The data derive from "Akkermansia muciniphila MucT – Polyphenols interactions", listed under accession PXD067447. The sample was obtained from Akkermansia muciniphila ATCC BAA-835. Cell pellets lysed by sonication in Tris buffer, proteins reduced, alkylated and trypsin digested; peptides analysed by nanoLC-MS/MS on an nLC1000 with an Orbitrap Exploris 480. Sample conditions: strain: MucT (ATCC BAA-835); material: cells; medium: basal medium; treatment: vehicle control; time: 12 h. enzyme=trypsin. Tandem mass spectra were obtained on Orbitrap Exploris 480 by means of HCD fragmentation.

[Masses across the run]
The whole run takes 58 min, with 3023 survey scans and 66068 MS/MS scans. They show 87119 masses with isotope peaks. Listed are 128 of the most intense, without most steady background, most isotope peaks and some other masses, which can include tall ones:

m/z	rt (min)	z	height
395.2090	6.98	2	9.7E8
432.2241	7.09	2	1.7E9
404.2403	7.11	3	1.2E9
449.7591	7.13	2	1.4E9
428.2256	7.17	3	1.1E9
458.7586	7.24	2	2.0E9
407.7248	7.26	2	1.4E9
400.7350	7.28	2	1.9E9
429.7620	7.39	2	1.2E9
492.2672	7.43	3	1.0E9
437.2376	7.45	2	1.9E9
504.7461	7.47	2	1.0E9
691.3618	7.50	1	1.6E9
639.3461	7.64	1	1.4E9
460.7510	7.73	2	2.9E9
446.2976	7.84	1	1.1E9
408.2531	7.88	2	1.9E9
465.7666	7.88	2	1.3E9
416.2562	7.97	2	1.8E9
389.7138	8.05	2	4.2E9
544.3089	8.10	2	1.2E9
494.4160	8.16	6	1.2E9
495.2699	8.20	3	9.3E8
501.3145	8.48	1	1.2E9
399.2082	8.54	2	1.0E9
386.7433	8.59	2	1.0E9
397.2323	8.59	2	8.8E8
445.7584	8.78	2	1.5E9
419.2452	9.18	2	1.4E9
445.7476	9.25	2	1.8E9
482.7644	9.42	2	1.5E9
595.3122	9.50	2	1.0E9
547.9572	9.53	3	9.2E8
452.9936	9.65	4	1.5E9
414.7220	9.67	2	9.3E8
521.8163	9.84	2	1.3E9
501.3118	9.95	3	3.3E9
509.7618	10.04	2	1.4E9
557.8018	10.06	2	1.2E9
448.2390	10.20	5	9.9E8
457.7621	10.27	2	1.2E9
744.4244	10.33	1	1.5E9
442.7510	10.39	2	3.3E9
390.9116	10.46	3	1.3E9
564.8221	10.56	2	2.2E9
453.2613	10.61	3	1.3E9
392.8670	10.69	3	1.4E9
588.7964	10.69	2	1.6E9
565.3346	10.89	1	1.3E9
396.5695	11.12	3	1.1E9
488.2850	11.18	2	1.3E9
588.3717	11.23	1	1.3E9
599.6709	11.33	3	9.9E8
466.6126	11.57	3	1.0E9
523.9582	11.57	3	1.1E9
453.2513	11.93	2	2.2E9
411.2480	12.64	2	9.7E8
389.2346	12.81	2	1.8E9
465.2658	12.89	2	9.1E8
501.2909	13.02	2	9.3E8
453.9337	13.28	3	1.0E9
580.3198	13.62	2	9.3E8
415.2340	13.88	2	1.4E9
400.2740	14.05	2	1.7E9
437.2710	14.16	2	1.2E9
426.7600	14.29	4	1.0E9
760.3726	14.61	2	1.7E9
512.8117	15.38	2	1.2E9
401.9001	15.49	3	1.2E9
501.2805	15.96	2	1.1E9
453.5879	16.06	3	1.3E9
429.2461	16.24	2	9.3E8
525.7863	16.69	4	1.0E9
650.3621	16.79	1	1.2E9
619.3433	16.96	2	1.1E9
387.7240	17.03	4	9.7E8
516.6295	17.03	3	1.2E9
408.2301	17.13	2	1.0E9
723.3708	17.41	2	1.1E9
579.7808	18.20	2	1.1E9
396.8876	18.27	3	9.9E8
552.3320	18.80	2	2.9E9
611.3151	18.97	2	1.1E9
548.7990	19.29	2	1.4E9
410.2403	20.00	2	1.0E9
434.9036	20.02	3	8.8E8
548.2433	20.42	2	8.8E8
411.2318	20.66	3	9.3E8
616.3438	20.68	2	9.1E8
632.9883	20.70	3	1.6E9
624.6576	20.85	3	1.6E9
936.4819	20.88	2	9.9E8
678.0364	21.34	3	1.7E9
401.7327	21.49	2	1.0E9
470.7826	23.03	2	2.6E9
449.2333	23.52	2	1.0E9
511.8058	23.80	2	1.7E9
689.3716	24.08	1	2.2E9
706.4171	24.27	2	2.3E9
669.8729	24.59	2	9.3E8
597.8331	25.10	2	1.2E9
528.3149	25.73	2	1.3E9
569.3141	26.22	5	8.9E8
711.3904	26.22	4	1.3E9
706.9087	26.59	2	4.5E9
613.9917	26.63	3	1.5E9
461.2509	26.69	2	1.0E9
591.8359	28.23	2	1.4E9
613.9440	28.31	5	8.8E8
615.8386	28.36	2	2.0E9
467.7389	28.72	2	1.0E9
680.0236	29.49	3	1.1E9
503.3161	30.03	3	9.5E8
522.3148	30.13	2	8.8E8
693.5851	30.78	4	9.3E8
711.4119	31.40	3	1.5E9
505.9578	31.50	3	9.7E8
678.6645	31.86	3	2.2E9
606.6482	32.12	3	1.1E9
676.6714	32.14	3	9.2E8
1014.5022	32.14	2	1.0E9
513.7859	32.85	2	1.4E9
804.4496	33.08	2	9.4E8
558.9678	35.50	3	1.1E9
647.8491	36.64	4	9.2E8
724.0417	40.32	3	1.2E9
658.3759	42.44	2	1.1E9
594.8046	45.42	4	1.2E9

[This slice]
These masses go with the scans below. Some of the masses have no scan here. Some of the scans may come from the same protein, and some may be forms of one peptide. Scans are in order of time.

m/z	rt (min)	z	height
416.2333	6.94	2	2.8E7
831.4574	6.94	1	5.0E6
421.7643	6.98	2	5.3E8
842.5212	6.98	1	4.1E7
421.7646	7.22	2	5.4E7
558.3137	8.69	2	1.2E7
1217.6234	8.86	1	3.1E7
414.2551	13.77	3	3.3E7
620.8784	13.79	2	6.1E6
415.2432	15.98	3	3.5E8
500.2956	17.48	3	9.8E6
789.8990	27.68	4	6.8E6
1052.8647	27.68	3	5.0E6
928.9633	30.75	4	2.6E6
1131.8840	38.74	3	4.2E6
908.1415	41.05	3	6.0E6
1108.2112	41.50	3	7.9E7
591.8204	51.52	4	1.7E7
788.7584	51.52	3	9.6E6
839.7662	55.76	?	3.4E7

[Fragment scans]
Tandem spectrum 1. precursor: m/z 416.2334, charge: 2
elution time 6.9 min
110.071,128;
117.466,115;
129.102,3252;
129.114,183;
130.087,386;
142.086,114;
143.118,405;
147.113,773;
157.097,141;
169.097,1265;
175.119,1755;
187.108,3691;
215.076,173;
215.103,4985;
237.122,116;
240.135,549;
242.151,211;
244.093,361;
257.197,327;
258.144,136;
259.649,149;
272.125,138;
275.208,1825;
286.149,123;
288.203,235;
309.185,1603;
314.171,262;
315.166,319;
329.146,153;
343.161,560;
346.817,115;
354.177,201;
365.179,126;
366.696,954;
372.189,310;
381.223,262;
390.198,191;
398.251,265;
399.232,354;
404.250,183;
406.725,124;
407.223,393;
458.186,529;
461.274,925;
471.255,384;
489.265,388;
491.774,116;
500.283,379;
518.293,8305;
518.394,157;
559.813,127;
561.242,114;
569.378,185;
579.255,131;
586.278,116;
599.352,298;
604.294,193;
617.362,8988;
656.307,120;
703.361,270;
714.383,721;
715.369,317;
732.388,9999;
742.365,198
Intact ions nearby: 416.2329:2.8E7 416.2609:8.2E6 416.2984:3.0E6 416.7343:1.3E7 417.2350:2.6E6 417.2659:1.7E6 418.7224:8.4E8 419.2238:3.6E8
Assignments:
129.102	y1-H2O
130.087	y1-NH3
147.113	y1
157.097	int VG
187.108	a2
215.103	b2
240.135	int EK-H2O
244.093	int GGE
257.197	y2-H2O
258.144	int EK
259.649	y5++
272.125	int DVG
275.208	y2
309.185	y6++
314.171	b3
315.166	int GEK
329.146	int DVGG
343.161	int VGGE
366.696	y7++
372.189	int GGEK
404.250	y3
407.223	precursor-H2O++
461.274	y4
500.283	y5-H2O
518.293	y5
599.352	y6-H2O
617.362	y6
714.383	y7-H2O
715.369	y7-NH3
732.388	y7
Sequence: VDVGGEKK
Probability correct: 0.99
Next best: nothing close
Source protein: Chaperone protein DnaK (dnaK, B2UKV6)

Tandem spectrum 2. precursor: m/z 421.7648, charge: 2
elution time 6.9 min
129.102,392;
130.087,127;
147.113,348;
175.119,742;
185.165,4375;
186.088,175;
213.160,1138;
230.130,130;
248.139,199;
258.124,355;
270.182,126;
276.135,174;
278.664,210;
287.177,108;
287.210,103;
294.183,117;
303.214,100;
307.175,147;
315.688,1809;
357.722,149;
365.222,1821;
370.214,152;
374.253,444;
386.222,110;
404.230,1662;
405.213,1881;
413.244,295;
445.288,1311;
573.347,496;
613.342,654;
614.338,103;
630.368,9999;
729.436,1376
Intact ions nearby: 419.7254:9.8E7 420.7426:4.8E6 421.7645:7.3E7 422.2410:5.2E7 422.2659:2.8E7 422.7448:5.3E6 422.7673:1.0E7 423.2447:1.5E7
Assignments:
175.119	y1
185.165	a2
186.088	int GQ
213.160	b2
270.182	b3
278.664	y5-NH3++
287.177	y5++
303.214	y2
307.175	y6-NH3++
315.688	y6++
365.222	y7++
374.253	y3
445.288	y4
573.347	y5
613.342	y6-NH3
630.368	y6
729.436	y7
Sequence: LVGQAAKR
Probability correct: 0.99
Next best: nothing close
Source protein: Chaperone protein DnaK (dnaK, B2UKV6)

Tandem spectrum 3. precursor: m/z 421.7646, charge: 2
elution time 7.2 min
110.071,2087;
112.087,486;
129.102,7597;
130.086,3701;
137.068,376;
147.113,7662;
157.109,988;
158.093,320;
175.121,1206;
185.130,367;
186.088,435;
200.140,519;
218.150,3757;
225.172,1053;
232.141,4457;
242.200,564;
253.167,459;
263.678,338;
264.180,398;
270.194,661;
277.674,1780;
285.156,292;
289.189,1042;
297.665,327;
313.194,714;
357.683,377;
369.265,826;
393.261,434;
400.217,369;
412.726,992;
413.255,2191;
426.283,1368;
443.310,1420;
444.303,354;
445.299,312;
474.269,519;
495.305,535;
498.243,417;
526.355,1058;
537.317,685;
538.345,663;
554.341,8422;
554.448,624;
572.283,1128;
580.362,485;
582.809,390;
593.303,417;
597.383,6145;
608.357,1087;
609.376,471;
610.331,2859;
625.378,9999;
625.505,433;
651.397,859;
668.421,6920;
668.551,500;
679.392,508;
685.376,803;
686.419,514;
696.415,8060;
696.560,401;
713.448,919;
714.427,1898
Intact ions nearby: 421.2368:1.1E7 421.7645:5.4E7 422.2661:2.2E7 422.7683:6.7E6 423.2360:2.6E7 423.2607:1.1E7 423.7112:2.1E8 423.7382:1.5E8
Assignments:
112.087	immonium R-NH3
129.102	y1-H2O
130.086	y1-NH3
147.113	y1
158.093	int GQ-CO
186.088	int GQ
200.140	y2-H2O
218.150	y2
242.200	a2
253.167	b2-NH3
270.194	b2
277.674	b5++
285.156	int VGQ
289.189	y3
313.194	b6++
369.265	b3
400.217	y4-NH3
413.255	precursor-NH3++
426.283	b4
474.269	y5
537.317	b5-NH3
554.341	b5
597.383	a6
608.357	b6-NH3
625.378	b6
668.421	a7
679.392	b7-NH3
686.419	y7
696.415	b7
Sequence: RLVGQAAK
Probability correct: 0.99
Next best: nothing close
Source protein: Chaperone protein DnaK (dnaK, B2UKV6)

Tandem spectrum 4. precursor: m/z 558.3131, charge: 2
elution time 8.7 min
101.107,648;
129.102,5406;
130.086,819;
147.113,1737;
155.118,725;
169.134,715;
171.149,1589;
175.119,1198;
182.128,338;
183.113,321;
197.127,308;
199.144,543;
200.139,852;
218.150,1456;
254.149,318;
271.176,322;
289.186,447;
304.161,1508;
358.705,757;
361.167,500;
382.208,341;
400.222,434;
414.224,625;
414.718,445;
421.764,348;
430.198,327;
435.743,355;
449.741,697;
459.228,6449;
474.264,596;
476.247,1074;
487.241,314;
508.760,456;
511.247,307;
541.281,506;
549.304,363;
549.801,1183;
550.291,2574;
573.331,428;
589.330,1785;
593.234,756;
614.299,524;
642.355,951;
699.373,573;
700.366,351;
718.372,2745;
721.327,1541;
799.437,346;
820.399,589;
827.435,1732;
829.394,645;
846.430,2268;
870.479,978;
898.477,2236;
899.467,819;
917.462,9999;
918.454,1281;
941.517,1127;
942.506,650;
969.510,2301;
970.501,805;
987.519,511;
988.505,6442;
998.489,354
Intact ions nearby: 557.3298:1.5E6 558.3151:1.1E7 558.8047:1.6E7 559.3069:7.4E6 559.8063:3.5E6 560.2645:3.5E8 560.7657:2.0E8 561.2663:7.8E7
Relative to scan 3, the neutral mass is about 273.10 Da heavier. Shared peaks include scan 3's y1, y2, y3 and y5. Moved by the same mass, divided by the ion's charge: scan 3's b3 to 642.355 (b6 here), b4 to 699.373 (b7 here), b5 to 827.435 (b8 here), b5++ to 414.224 (b8++ here), b6 to 898.477 (b9 here).
Assignments:
101.107	immonium K
129.102	y1-H2O
130.086	y1-NH3
147.113	y1
200.139	y2-H2O
218.150	y2
271.176	y3-H2O
289.186	y3
400.222	y4-NH3
414.224	b8++
421.764	y8++
430.198	b4
449.741	b9++
474.264	y5
476.247	b10-H2O++
549.304	precursor-H2O++
549.801	precursor-NH3++
573.331	y6
642.355	b6
699.373	b7
799.437	a8
827.435	b8
870.479	a9
898.477	b9
941.517	a10
969.510	b10
Sequence: SGERLVGQAAK
Probability correct: 0.99
Next best: nothing close
Source protein: Chaperone protein DnaK (dnaK, B2UKV6)

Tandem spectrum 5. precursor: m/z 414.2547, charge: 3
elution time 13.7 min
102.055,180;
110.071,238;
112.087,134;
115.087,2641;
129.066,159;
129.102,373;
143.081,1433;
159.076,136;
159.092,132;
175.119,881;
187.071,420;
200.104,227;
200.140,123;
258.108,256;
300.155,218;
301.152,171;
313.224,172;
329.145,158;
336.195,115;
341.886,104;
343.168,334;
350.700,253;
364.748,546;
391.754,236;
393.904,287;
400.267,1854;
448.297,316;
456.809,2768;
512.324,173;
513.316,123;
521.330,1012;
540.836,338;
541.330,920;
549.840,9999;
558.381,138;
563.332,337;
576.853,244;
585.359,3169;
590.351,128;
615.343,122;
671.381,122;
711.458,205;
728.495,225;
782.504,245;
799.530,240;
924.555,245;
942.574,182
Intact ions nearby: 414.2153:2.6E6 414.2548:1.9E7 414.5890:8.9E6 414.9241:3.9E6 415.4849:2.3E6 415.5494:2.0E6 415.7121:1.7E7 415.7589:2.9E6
Assignments:
102.055	immonium E
112.087	immonium R-NH3
115.087	a2
129.066	int AG
143.081	b2
159.076	int GE-CO
175.119	y1
187.071	int GE
200.104	b3
258.108	int AGE
300.155	int GEI
301.152	a4
329.145	b4
364.748	y6++
391.754	y7-NH3++
400.267	y7++
448.297	y8-NH3++
456.809	y8++
512.324	y9-H2O++
521.330	y9++
540.836	y10-H2O++
541.330	y10-NH3++
549.840	y10++
558.381	y4
585.359	y11++
711.458	y6-NH3
728.495	y6
782.504	y7-NH3
799.530	y7
Sequence: AAGEIAGLKVRR
Probability correct: 0.99
Next best: nothing close
Source protein: Chaperone protein DnaK (dnaK, B2UKV6)

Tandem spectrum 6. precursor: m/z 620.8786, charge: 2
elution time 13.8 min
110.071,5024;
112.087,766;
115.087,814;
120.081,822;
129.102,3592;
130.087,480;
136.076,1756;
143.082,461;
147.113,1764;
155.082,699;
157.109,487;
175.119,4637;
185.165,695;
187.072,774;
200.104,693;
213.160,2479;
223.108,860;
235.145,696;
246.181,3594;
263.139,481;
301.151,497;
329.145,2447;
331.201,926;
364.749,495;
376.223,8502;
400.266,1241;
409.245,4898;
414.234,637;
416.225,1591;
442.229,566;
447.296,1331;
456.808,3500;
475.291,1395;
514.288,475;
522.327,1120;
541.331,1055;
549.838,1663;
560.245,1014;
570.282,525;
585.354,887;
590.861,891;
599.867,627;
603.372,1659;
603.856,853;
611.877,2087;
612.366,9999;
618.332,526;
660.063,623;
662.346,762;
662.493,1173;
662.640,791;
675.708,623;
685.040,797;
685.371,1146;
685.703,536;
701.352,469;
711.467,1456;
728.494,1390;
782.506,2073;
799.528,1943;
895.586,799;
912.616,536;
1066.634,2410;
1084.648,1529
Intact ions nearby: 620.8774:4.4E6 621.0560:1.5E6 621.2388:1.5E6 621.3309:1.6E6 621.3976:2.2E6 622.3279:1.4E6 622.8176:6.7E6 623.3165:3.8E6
The same neutral mass as scan 5, at another charge and at about the same time. The peaks in common include that scan's y1, y6, y6++, y7, y7++, y8++, y10++ and y11++.
Assignments:
112.087	immonium R-NH3
115.087	a2
143.082	b2
157.109	y1-H2O
175.119	y1
187.072	int GE
200.104	b3
301.151	a4
329.145	b4
364.749	y6++
400.266	y7++
414.234	a5
442.229	b5
456.808	y8++
541.331	y10-NH3++
549.838	y10++
570.282	b7
585.354	y11++
611.877	precursor-H2O++
612.366	precursor-NH3++
711.467	y6-NH3
728.494	y6
782.506	y7-NH3
799.528	y7
895.586	y8-NH3
912.616	y8
1066.634	b11
Sequence: AAGEIAGLKVRR
Probability correct: 0.99
Next best: nothing close
Source protein: Chaperone protein DnaK (dnaK, B2UKV6)

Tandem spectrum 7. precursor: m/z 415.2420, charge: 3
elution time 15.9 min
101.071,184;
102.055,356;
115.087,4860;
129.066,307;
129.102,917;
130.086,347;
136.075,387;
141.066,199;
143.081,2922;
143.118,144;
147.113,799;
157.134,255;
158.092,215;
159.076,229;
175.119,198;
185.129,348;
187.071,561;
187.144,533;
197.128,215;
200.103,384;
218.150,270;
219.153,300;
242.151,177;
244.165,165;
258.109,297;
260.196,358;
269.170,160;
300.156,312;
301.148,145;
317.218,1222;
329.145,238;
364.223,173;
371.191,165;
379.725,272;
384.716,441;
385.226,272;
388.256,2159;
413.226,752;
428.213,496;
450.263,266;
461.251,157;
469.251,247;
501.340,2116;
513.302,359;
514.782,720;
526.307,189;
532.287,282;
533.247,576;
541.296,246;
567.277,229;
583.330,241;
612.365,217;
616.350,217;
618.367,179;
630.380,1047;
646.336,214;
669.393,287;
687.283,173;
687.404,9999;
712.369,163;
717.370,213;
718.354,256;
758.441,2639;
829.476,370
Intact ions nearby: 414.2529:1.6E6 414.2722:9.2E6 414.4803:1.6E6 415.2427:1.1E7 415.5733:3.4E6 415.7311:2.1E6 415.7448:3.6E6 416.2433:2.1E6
Assignments:
101.071	int AG-CO
102.055	immonium E
115.087	int AA-CO
129.066	int AG
129.102	y1-H2O
130.086	y1-NH3
143.081	int AA
147.113	y1
157.134	int IA-CO
158.092	a2
159.076	int GE-CO
185.129	int IA
187.071	int GE
200.103	int AAG
242.151	int IAG
258.109	int AGE
260.196	y2
300.156	int GEI
317.218	y3
329.145	int AAGE
371.191	int AGEI
379.725	y8++
388.256	y4
501.340	y5
630.380	y6
669.393	y7-H2O
687.404	y7
758.441	y8
829.476	y9
Sequence: NATKAAGEIAGLK
Probability correct: 0.90
Next best: nothing close
Source protein: Chaperone protein DnaK (dnaK, B2UKV6)

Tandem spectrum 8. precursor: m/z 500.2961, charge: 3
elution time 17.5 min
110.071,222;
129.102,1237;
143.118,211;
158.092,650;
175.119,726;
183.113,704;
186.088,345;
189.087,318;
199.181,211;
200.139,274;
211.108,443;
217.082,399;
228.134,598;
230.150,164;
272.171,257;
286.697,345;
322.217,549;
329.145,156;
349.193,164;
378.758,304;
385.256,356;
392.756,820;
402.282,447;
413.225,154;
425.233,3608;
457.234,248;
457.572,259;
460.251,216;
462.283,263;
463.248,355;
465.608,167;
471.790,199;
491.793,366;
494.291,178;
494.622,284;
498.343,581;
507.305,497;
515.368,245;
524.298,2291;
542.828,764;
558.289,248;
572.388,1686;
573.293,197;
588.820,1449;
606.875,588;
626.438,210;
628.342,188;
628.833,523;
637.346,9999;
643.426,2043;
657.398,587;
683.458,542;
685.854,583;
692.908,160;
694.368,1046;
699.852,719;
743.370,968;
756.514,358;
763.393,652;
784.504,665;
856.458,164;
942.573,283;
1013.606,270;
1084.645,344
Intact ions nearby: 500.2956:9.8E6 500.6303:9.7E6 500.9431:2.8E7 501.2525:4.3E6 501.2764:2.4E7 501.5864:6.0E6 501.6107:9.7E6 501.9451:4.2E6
Against scan 7, the neutral mass is about 255.16 Da heavier. Shifted by that mass: scan 7's y1 to 402.282 (y3 here), y2 to 515.368 (y4 here), y3 to 572.388 (y5 here), y4 to 643.426 (y6 here), y5 to 756.514 (y7 here).
Assignments:
158.092	a2
175.119	y1
186.088	b2
286.697	y5++
322.217	y6++
329.145	int AAGE
378.758	y7++
385.256	y3-NH3
402.282	y3
462.283	y14+++
471.790	y9++
494.291	precursor-H2O+++
494.622	precursor-NH3+++
498.343	y4-NH3
507.305	y10++
515.368	y4
542.828	y11++
572.388	y5
606.875	y12++
643.426	y6
657.398	y13++
743.370	b8
756.514	y7
856.458	b9
942.573	y9
1013.606	y10
1084.645	y11
Sequence: NATKAAGEIAGLKVR
Probability correct: 0.99
Next best: nothing close
Source protein: Chaperone protein DnaK (dnaK, B2UKV6)

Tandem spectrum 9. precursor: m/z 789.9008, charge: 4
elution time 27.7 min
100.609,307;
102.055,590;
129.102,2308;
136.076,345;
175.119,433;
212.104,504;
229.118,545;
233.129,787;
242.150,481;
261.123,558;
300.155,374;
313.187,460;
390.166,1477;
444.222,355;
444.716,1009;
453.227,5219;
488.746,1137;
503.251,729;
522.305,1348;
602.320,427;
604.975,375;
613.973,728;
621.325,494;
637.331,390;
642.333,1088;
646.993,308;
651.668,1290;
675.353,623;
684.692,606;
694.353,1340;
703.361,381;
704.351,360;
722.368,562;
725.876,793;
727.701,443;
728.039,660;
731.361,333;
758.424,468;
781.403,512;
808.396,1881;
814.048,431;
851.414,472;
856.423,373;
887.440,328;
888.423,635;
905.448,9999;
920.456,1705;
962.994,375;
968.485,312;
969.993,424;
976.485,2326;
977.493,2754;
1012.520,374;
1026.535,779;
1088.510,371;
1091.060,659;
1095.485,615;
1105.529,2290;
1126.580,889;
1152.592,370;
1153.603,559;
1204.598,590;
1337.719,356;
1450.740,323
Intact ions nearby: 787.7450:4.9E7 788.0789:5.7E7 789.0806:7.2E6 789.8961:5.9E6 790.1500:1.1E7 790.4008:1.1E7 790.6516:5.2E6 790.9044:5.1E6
Assignments:
102.055	immonium E
136.076	immonium Y
175.119	y1
212.104	int PN
229.118	int VE
233.129	int PY-CO
261.123	int PY
300.155	int VEA
390.166	int PYE
444.222	y8-H2O++
444.716	y8-NH3++
453.227	y8++
488.746	y9++
503.251	int PYEI
522.305	y4
602.320	int PYEIV
613.973	b15+++
621.325	b5
637.331	y5
651.668	b16+++
684.692	b17+++
694.353	y6
722.368	b6
725.876	b12++
727.701	b18+++
728.039	b18+++ iso1
731.361	int PYEIVE
808.396	y7
851.414	b7
887.440	y8-H2O
888.423	y8-NH3
905.448	y8
920.456	b15++
968.485	b16-NH3++
976.485	y9
977.493	y9 iso1
1026.535	b17++
1088.510	y10-NH3
1091.060	b18++
1095.485	b9
1105.529	y10
1126.580	b19++
1204.598	y11
1450.740	b12
Sequence: KYSELTEEDKKVPYEIVEAPNGDAYIR
Probability correct: 0.99
Next best: nothing close
Source protein: Chaperone protein DnaK (dnaK, B2UKV6)

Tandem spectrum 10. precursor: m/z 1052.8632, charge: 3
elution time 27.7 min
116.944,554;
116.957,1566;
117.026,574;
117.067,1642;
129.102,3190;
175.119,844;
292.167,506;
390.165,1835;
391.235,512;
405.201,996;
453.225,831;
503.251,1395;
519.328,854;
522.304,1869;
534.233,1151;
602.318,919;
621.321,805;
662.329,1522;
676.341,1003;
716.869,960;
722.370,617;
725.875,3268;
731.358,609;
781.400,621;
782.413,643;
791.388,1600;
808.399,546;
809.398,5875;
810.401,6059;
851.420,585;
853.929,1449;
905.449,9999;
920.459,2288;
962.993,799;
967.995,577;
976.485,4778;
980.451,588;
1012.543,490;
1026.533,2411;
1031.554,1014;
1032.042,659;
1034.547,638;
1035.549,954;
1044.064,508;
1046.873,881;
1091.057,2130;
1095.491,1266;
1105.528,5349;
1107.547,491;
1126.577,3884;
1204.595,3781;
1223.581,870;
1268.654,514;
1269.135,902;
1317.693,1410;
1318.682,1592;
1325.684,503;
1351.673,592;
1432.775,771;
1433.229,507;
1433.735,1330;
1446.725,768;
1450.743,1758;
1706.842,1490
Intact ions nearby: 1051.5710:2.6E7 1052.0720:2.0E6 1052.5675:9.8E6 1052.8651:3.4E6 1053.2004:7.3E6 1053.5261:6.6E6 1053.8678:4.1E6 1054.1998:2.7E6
Same neutral mass as scan 9, in a different charge state and at about the same time. The peaks in common include that scan's y1, y4, y7, y8, y8++, y9, y10 and y11.
Assignments:
175.119	y1
292.167	b2
390.165	int PYE
453.225	y8++
503.251	int PYEI
522.304	y4
602.318	int PYEIV
621.321	b5
676.341	b11++
716.869	b12-H2O++
722.370	b6
725.875	b12++
731.358	int PYEIVE
808.399	y7
851.420	b7
853.929	y15++
905.449	y8
920.459	b15++
967.995	b16-H2O++
976.485	y9
980.451	b8
1026.533	b17++
1031.554	y18++
1046.873	precursor-H2O+++
1091.057	b18++
1095.491	b9
1105.528	y10
1126.577	b19++
1204.595	y11
1223.581	b10
1268.654	y22++
1317.693	y12
1351.673	b11
1433.229	y25++
1433.735	b12-NH3
1446.725	y13
1450.743	b12
1706.842	y15
Sequence: KYSELTEEDKKVPYEIVEAPNGDAYIR
Probability correct: 0.99
Next best: nothing close
Source protein: Chaperone protein DnaK (dnaK, B2UKV6)

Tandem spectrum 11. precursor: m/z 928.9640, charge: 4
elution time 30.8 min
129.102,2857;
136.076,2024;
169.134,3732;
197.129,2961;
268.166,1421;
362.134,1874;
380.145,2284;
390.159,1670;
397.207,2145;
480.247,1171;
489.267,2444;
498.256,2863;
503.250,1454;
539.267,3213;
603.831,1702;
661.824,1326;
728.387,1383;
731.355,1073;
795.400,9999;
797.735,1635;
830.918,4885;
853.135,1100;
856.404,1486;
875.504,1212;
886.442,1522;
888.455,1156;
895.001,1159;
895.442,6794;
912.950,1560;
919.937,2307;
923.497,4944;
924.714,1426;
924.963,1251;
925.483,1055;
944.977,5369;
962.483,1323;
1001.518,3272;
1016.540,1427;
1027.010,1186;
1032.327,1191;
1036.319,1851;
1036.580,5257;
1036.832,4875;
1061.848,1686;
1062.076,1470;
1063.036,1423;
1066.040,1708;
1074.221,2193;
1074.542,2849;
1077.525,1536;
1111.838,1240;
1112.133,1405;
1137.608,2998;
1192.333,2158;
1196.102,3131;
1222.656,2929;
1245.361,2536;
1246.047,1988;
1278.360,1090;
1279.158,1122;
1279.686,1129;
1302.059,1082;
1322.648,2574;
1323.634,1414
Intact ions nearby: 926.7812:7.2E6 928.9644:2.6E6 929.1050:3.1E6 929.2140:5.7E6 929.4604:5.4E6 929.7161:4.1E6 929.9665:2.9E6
Assignments:
129.102	y1-H2O
136.076	immonium Y
169.134	int VP-CO
197.129	int VP
362.134	b3-H2O
380.145	b3
397.207	int VEAP
489.267	y5
498.256	y14+++
503.250	int PYEI
603.831	y11++
661.824	b11++
795.400	y15++
797.735	y22+++
830.918	y16++
856.404	b14++
886.442	y17-H2O++
895.442	y17++
912.950	b15++
924.714	precursor-NH3++++
924.963	precursor-NH3++++ iso1
944.977	y18++
962.483	b16++
1001.518	y19++
1027.010	b17++
1066.040	y20++
1074.221	y29+++
1196.102	y22++
1322.648	b11
Sequence: YSELTEEDKKVPYEIVEAPNGDAYIRVDVGGEK
Probability correct: 0.90
Next best: nothing close
Source protein: Chaperone protein DnaK (dnaK, B2UKV6)

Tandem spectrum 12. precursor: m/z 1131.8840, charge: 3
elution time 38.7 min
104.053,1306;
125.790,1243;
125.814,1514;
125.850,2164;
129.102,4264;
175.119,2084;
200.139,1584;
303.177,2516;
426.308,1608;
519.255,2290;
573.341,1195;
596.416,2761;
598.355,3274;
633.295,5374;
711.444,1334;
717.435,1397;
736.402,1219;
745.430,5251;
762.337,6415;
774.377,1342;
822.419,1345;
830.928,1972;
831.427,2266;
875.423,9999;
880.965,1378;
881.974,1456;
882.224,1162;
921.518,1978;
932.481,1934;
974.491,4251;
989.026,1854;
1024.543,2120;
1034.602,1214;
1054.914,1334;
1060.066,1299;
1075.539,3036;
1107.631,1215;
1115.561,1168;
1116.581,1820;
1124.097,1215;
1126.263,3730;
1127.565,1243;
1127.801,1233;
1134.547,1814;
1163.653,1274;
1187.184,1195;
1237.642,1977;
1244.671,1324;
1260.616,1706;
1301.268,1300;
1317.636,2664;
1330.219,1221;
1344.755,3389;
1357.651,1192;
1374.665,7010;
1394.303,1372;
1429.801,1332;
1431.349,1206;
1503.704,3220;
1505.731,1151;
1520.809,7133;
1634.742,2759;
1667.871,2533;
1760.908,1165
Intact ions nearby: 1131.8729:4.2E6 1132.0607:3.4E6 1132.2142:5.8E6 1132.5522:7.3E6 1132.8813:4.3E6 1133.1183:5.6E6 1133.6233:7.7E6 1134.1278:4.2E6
Assignments:
104.053	immonium M
175.119	y1
200.139	b2
303.177	y3
426.308	b4
519.255	y5
596.416	b6
633.295	y6
711.444	b7
762.337	y7
822.419	b16-NH3++
830.928	b16++
831.427	b16++ iso1
875.423	y8
974.491	y9
1075.539	y10
1260.616	y12
1317.636	y13
1374.665	y14
1503.704	y15
1634.742	y16
Sequence: AKILGIDLGTTNSC(pam)MAVMEGGQGTVLENSEGAR
Probability correct: 0.65
Next best: other (0.35)
Source protein: Chaperone protein DnaK (dnaK, B2UKV6), if the peptide is right

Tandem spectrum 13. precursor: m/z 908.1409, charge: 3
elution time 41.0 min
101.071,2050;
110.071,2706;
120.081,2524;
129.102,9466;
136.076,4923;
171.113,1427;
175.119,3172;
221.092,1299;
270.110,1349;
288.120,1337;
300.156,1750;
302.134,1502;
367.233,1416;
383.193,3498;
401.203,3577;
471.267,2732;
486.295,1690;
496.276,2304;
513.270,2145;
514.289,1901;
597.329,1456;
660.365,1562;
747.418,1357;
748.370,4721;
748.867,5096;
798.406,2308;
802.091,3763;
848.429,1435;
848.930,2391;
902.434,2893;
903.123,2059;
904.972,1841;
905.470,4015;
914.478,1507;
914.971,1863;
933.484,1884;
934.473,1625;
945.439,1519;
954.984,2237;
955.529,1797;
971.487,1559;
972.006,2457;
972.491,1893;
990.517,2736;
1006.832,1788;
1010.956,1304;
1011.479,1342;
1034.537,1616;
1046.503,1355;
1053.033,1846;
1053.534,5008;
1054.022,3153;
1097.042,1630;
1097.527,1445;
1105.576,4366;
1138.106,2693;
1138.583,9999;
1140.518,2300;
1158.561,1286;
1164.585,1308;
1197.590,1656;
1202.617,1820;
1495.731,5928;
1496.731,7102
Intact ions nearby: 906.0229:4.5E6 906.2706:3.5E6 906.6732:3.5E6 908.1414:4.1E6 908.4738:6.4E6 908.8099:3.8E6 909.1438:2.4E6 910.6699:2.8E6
Assignments:
101.071	immonium Q
120.081	immonium F
129.102	y1-H2O
136.076	immonium Y
171.113	b2
270.110	int GET-H2O
288.120	int GET
300.156	b3
302.134	int TEA
383.193	b4-H2O
401.203	b4
486.295	a5
496.276	b5-H2O
514.289	b5
597.329	b6-H2O
748.370	y13++
748.867	y13++ iso1
848.429	y15++
848.930	y15++ iso1
904.972	y16++
914.478	b9
1164.585	y10
1202.617	b22++
1495.731	y13
1496.731	y13 iso1
Sequence: LGETITEAVITVPAYFNDAQRNATK
Probability correct: 0.90
Next best: nothing close
Source protein: Chaperone protein DnaK (dnaK, B2UKV6)

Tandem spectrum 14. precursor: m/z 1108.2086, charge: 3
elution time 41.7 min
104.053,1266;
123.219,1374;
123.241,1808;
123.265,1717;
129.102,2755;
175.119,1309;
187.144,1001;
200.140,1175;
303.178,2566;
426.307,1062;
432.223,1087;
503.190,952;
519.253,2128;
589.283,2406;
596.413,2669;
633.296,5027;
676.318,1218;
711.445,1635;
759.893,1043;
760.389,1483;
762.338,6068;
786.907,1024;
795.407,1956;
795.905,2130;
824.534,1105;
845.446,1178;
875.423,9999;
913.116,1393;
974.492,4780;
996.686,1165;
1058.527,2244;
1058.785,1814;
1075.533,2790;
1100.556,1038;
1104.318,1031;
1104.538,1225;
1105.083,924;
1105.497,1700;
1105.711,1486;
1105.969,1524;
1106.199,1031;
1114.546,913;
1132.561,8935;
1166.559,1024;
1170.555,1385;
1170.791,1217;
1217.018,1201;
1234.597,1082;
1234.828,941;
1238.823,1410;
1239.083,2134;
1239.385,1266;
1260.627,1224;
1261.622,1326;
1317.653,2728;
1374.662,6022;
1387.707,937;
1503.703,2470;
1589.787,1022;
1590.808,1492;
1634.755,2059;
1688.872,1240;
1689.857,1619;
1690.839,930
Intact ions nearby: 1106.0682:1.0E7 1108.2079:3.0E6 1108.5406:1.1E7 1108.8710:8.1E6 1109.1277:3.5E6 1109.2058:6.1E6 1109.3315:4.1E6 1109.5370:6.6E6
Assignments:
104.053	immonium M
175.119	y1
200.140	b2
303.178	y3
426.307	b4
432.223	y4
519.253	y5
596.413	b6
633.296	y6
711.445	b7
759.893	b15++
760.389	b15++ iso1
762.338	y7
795.407	b16++
795.905	b16++ iso1
824.534	b8
875.423	y8
974.492	y9
1075.533	y10
1114.546	y11-H2O
1132.561	y11
1166.559	b24-NH3++
1260.627	y12
1261.622	y12 iso1
1317.653	y13
1374.662	y14
1503.703	y15
1634.755	y16
1688.872	b17
Sequence: AKILGIDLGTTNSCMAVMEGGQGTVLENSEGAR
Probability correct: 0.99
Next best: nothing close
Source protein: Chaperone protein DnaK (dnaK, B2UKV6)

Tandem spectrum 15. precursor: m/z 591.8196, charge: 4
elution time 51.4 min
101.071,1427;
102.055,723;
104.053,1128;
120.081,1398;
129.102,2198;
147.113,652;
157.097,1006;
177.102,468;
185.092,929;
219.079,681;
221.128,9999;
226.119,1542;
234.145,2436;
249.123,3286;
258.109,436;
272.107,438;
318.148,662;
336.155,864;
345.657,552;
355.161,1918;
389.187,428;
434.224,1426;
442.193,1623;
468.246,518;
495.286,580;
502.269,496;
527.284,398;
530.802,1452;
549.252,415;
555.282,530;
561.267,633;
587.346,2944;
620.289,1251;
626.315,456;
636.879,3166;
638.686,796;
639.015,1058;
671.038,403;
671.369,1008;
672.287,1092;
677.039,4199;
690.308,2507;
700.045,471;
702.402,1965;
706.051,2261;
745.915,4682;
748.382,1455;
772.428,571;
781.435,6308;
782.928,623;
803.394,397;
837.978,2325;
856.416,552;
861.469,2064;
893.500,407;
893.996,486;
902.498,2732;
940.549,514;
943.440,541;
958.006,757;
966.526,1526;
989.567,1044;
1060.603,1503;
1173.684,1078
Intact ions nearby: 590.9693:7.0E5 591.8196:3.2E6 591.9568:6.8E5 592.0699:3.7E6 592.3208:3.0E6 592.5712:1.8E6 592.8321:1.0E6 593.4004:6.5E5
Assignments:
101.071	immonium Q
102.055	immonium E
104.053	immonium M
120.081	immonium F
129.102	y1-H2O
147.113	y1
157.097	int SP-CO
185.092	int SP
219.079	int SM
221.128	a2
226.119	int PQ
234.145	y2
249.123	b2
258.109	int QE
318.148	b3-H2O
336.155	b3
355.161	int PQE
389.187	int ASMV
434.224	y4
442.193	int SPQE
468.246	int PQEI
495.286	y9++
530.802	y10++
549.252	y5
561.267	b5
587.346	y11++
620.289	y6
626.315	int PQEIAS
636.879	y12++
677.039	y19+++
690.308	b6
702.402	y13++
706.051	y20+++
745.915	y14++
748.382	y7
772.428	y15-H2O++
781.435	y15++
803.394	b7
837.978	y16++
856.416	b8-H2O
861.469	y8
893.500	y17-H2O++
893.996	y17-H2O++ iso1
902.498	y17++
958.006	y18-NH3++
966.526	y18++
989.567	y9
1060.603	y10
1173.684	y11
Sequence: TFSPQEIASMVLAKLKADAESK
Probability correct: 0.99
Next best: nothing close
Source protein: Chaperone protein DnaK (dnaK, B2UKV6)

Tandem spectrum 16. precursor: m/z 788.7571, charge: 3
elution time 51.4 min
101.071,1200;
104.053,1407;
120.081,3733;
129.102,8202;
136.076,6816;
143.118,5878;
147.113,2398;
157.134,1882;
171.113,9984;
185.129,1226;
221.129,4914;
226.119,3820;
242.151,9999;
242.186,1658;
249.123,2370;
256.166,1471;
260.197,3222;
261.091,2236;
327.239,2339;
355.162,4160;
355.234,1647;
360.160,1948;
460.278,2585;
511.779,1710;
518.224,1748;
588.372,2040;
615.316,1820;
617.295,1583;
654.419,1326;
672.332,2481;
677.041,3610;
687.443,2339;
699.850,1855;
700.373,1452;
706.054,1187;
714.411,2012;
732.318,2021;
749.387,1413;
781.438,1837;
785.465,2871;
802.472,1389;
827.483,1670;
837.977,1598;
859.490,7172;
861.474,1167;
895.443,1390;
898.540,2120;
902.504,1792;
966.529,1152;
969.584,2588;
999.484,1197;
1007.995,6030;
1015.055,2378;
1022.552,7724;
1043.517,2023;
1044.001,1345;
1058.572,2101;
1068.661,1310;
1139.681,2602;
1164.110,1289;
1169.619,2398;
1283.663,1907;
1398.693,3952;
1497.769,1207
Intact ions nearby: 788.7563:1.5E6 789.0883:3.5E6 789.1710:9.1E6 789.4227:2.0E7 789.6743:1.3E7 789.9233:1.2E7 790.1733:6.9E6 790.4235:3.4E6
Same neutral mass as scan 15, in a different charge state and at about the same time. The peaks in common include scan 15's y1, y8, y15++, y16++, y17++, y18++, y19+++ and y20+++.
Assignments:
101.071	immonium Q
104.053	immonium M
120.081	immonium F
129.102	y1-H2O
147.113	y1
221.129	a2
249.123	b2
677.041	y19+++
706.054	y20+++
781.438	y15++
837.977	y16++
861.474	y8
902.504	y17++
966.529	y18++
1015.055	y19++
1058.572	y20++
Sequence: TFSPQEIASMVLAKLKADAESK
Probability correct: 0.90
Next best: nothing close
Source protein: Chaperone protein DnaK (dnaK, B2UKV6)
Looks chimeric with: VAALMEVLKLAPQEYVDNFYGDVKAEIK (4+), giving b2 171.113, b3 242.151, y2 260.197, b4 355.234, y4 460.278, y5 588.372, b6 615.316, y6 687.443, y7 802.472, y8 859.490, y9 1022.552, b11 1139.681, y10 1169.619, y11 1283.663, y12 1398.693, y13 1497.769

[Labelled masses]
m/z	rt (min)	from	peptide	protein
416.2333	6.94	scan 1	VDVGGEKK	dnaK
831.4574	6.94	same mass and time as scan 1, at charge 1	VDVGGEKK	dnaK
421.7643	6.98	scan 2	LVGQAAKR	dnaK
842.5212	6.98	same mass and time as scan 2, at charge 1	LVGQAAKR	dnaK
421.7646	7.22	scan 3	RLVGQAAK	dnaK
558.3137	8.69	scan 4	SGERLVGQAAK	dnaK
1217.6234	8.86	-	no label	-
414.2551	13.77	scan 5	AAGEIAGLKVRR	dnaK
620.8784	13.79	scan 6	AAGEIAGLKVRR	dnaK
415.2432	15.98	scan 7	NATKAAGEIAGLK	dnaK
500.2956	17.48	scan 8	NATKAAGEIAGLKVR	dnaK
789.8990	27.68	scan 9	KYSELTEEDKKVPYEIVEAPNGDAYIR	dnaK
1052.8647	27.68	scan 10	KYSELTEEDKKVPYEIVEAPNGDAYIR	dnaK
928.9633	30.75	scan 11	YSELTEEDKKVPYEIVEAPNGDAYIRVDVGGEK	dnaK
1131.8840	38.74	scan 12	AKILGIDLGTTNSC(pam)MAVMEGGQGTVLENSEGAR (uncertain)	dnaK, if the peptide is right
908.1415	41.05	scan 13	LGETITEAVITVPAYFNDAQRNATK	dnaK
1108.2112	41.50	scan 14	AKILGIDLGTTNSCMAVMEGGQGTVLENSEGAR	dnaK
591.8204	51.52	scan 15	TFSPQEIASMVLAKLKADAESK	dnaK
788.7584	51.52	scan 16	TFSPQEIASMVLAKLKADAESK	dnaK
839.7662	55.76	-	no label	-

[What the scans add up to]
- Scans 1, 2, 3, 4, 5, 6, 7, 8, 9, 10, 11, 13, 14, 15 and 16: 12 peptides of Chaperone protein DnaK (dnaK, B2UKV6). These scans cover residues 2-34, 45-56 and 76-169 of its 642 residues. Scan 12 may belong here too.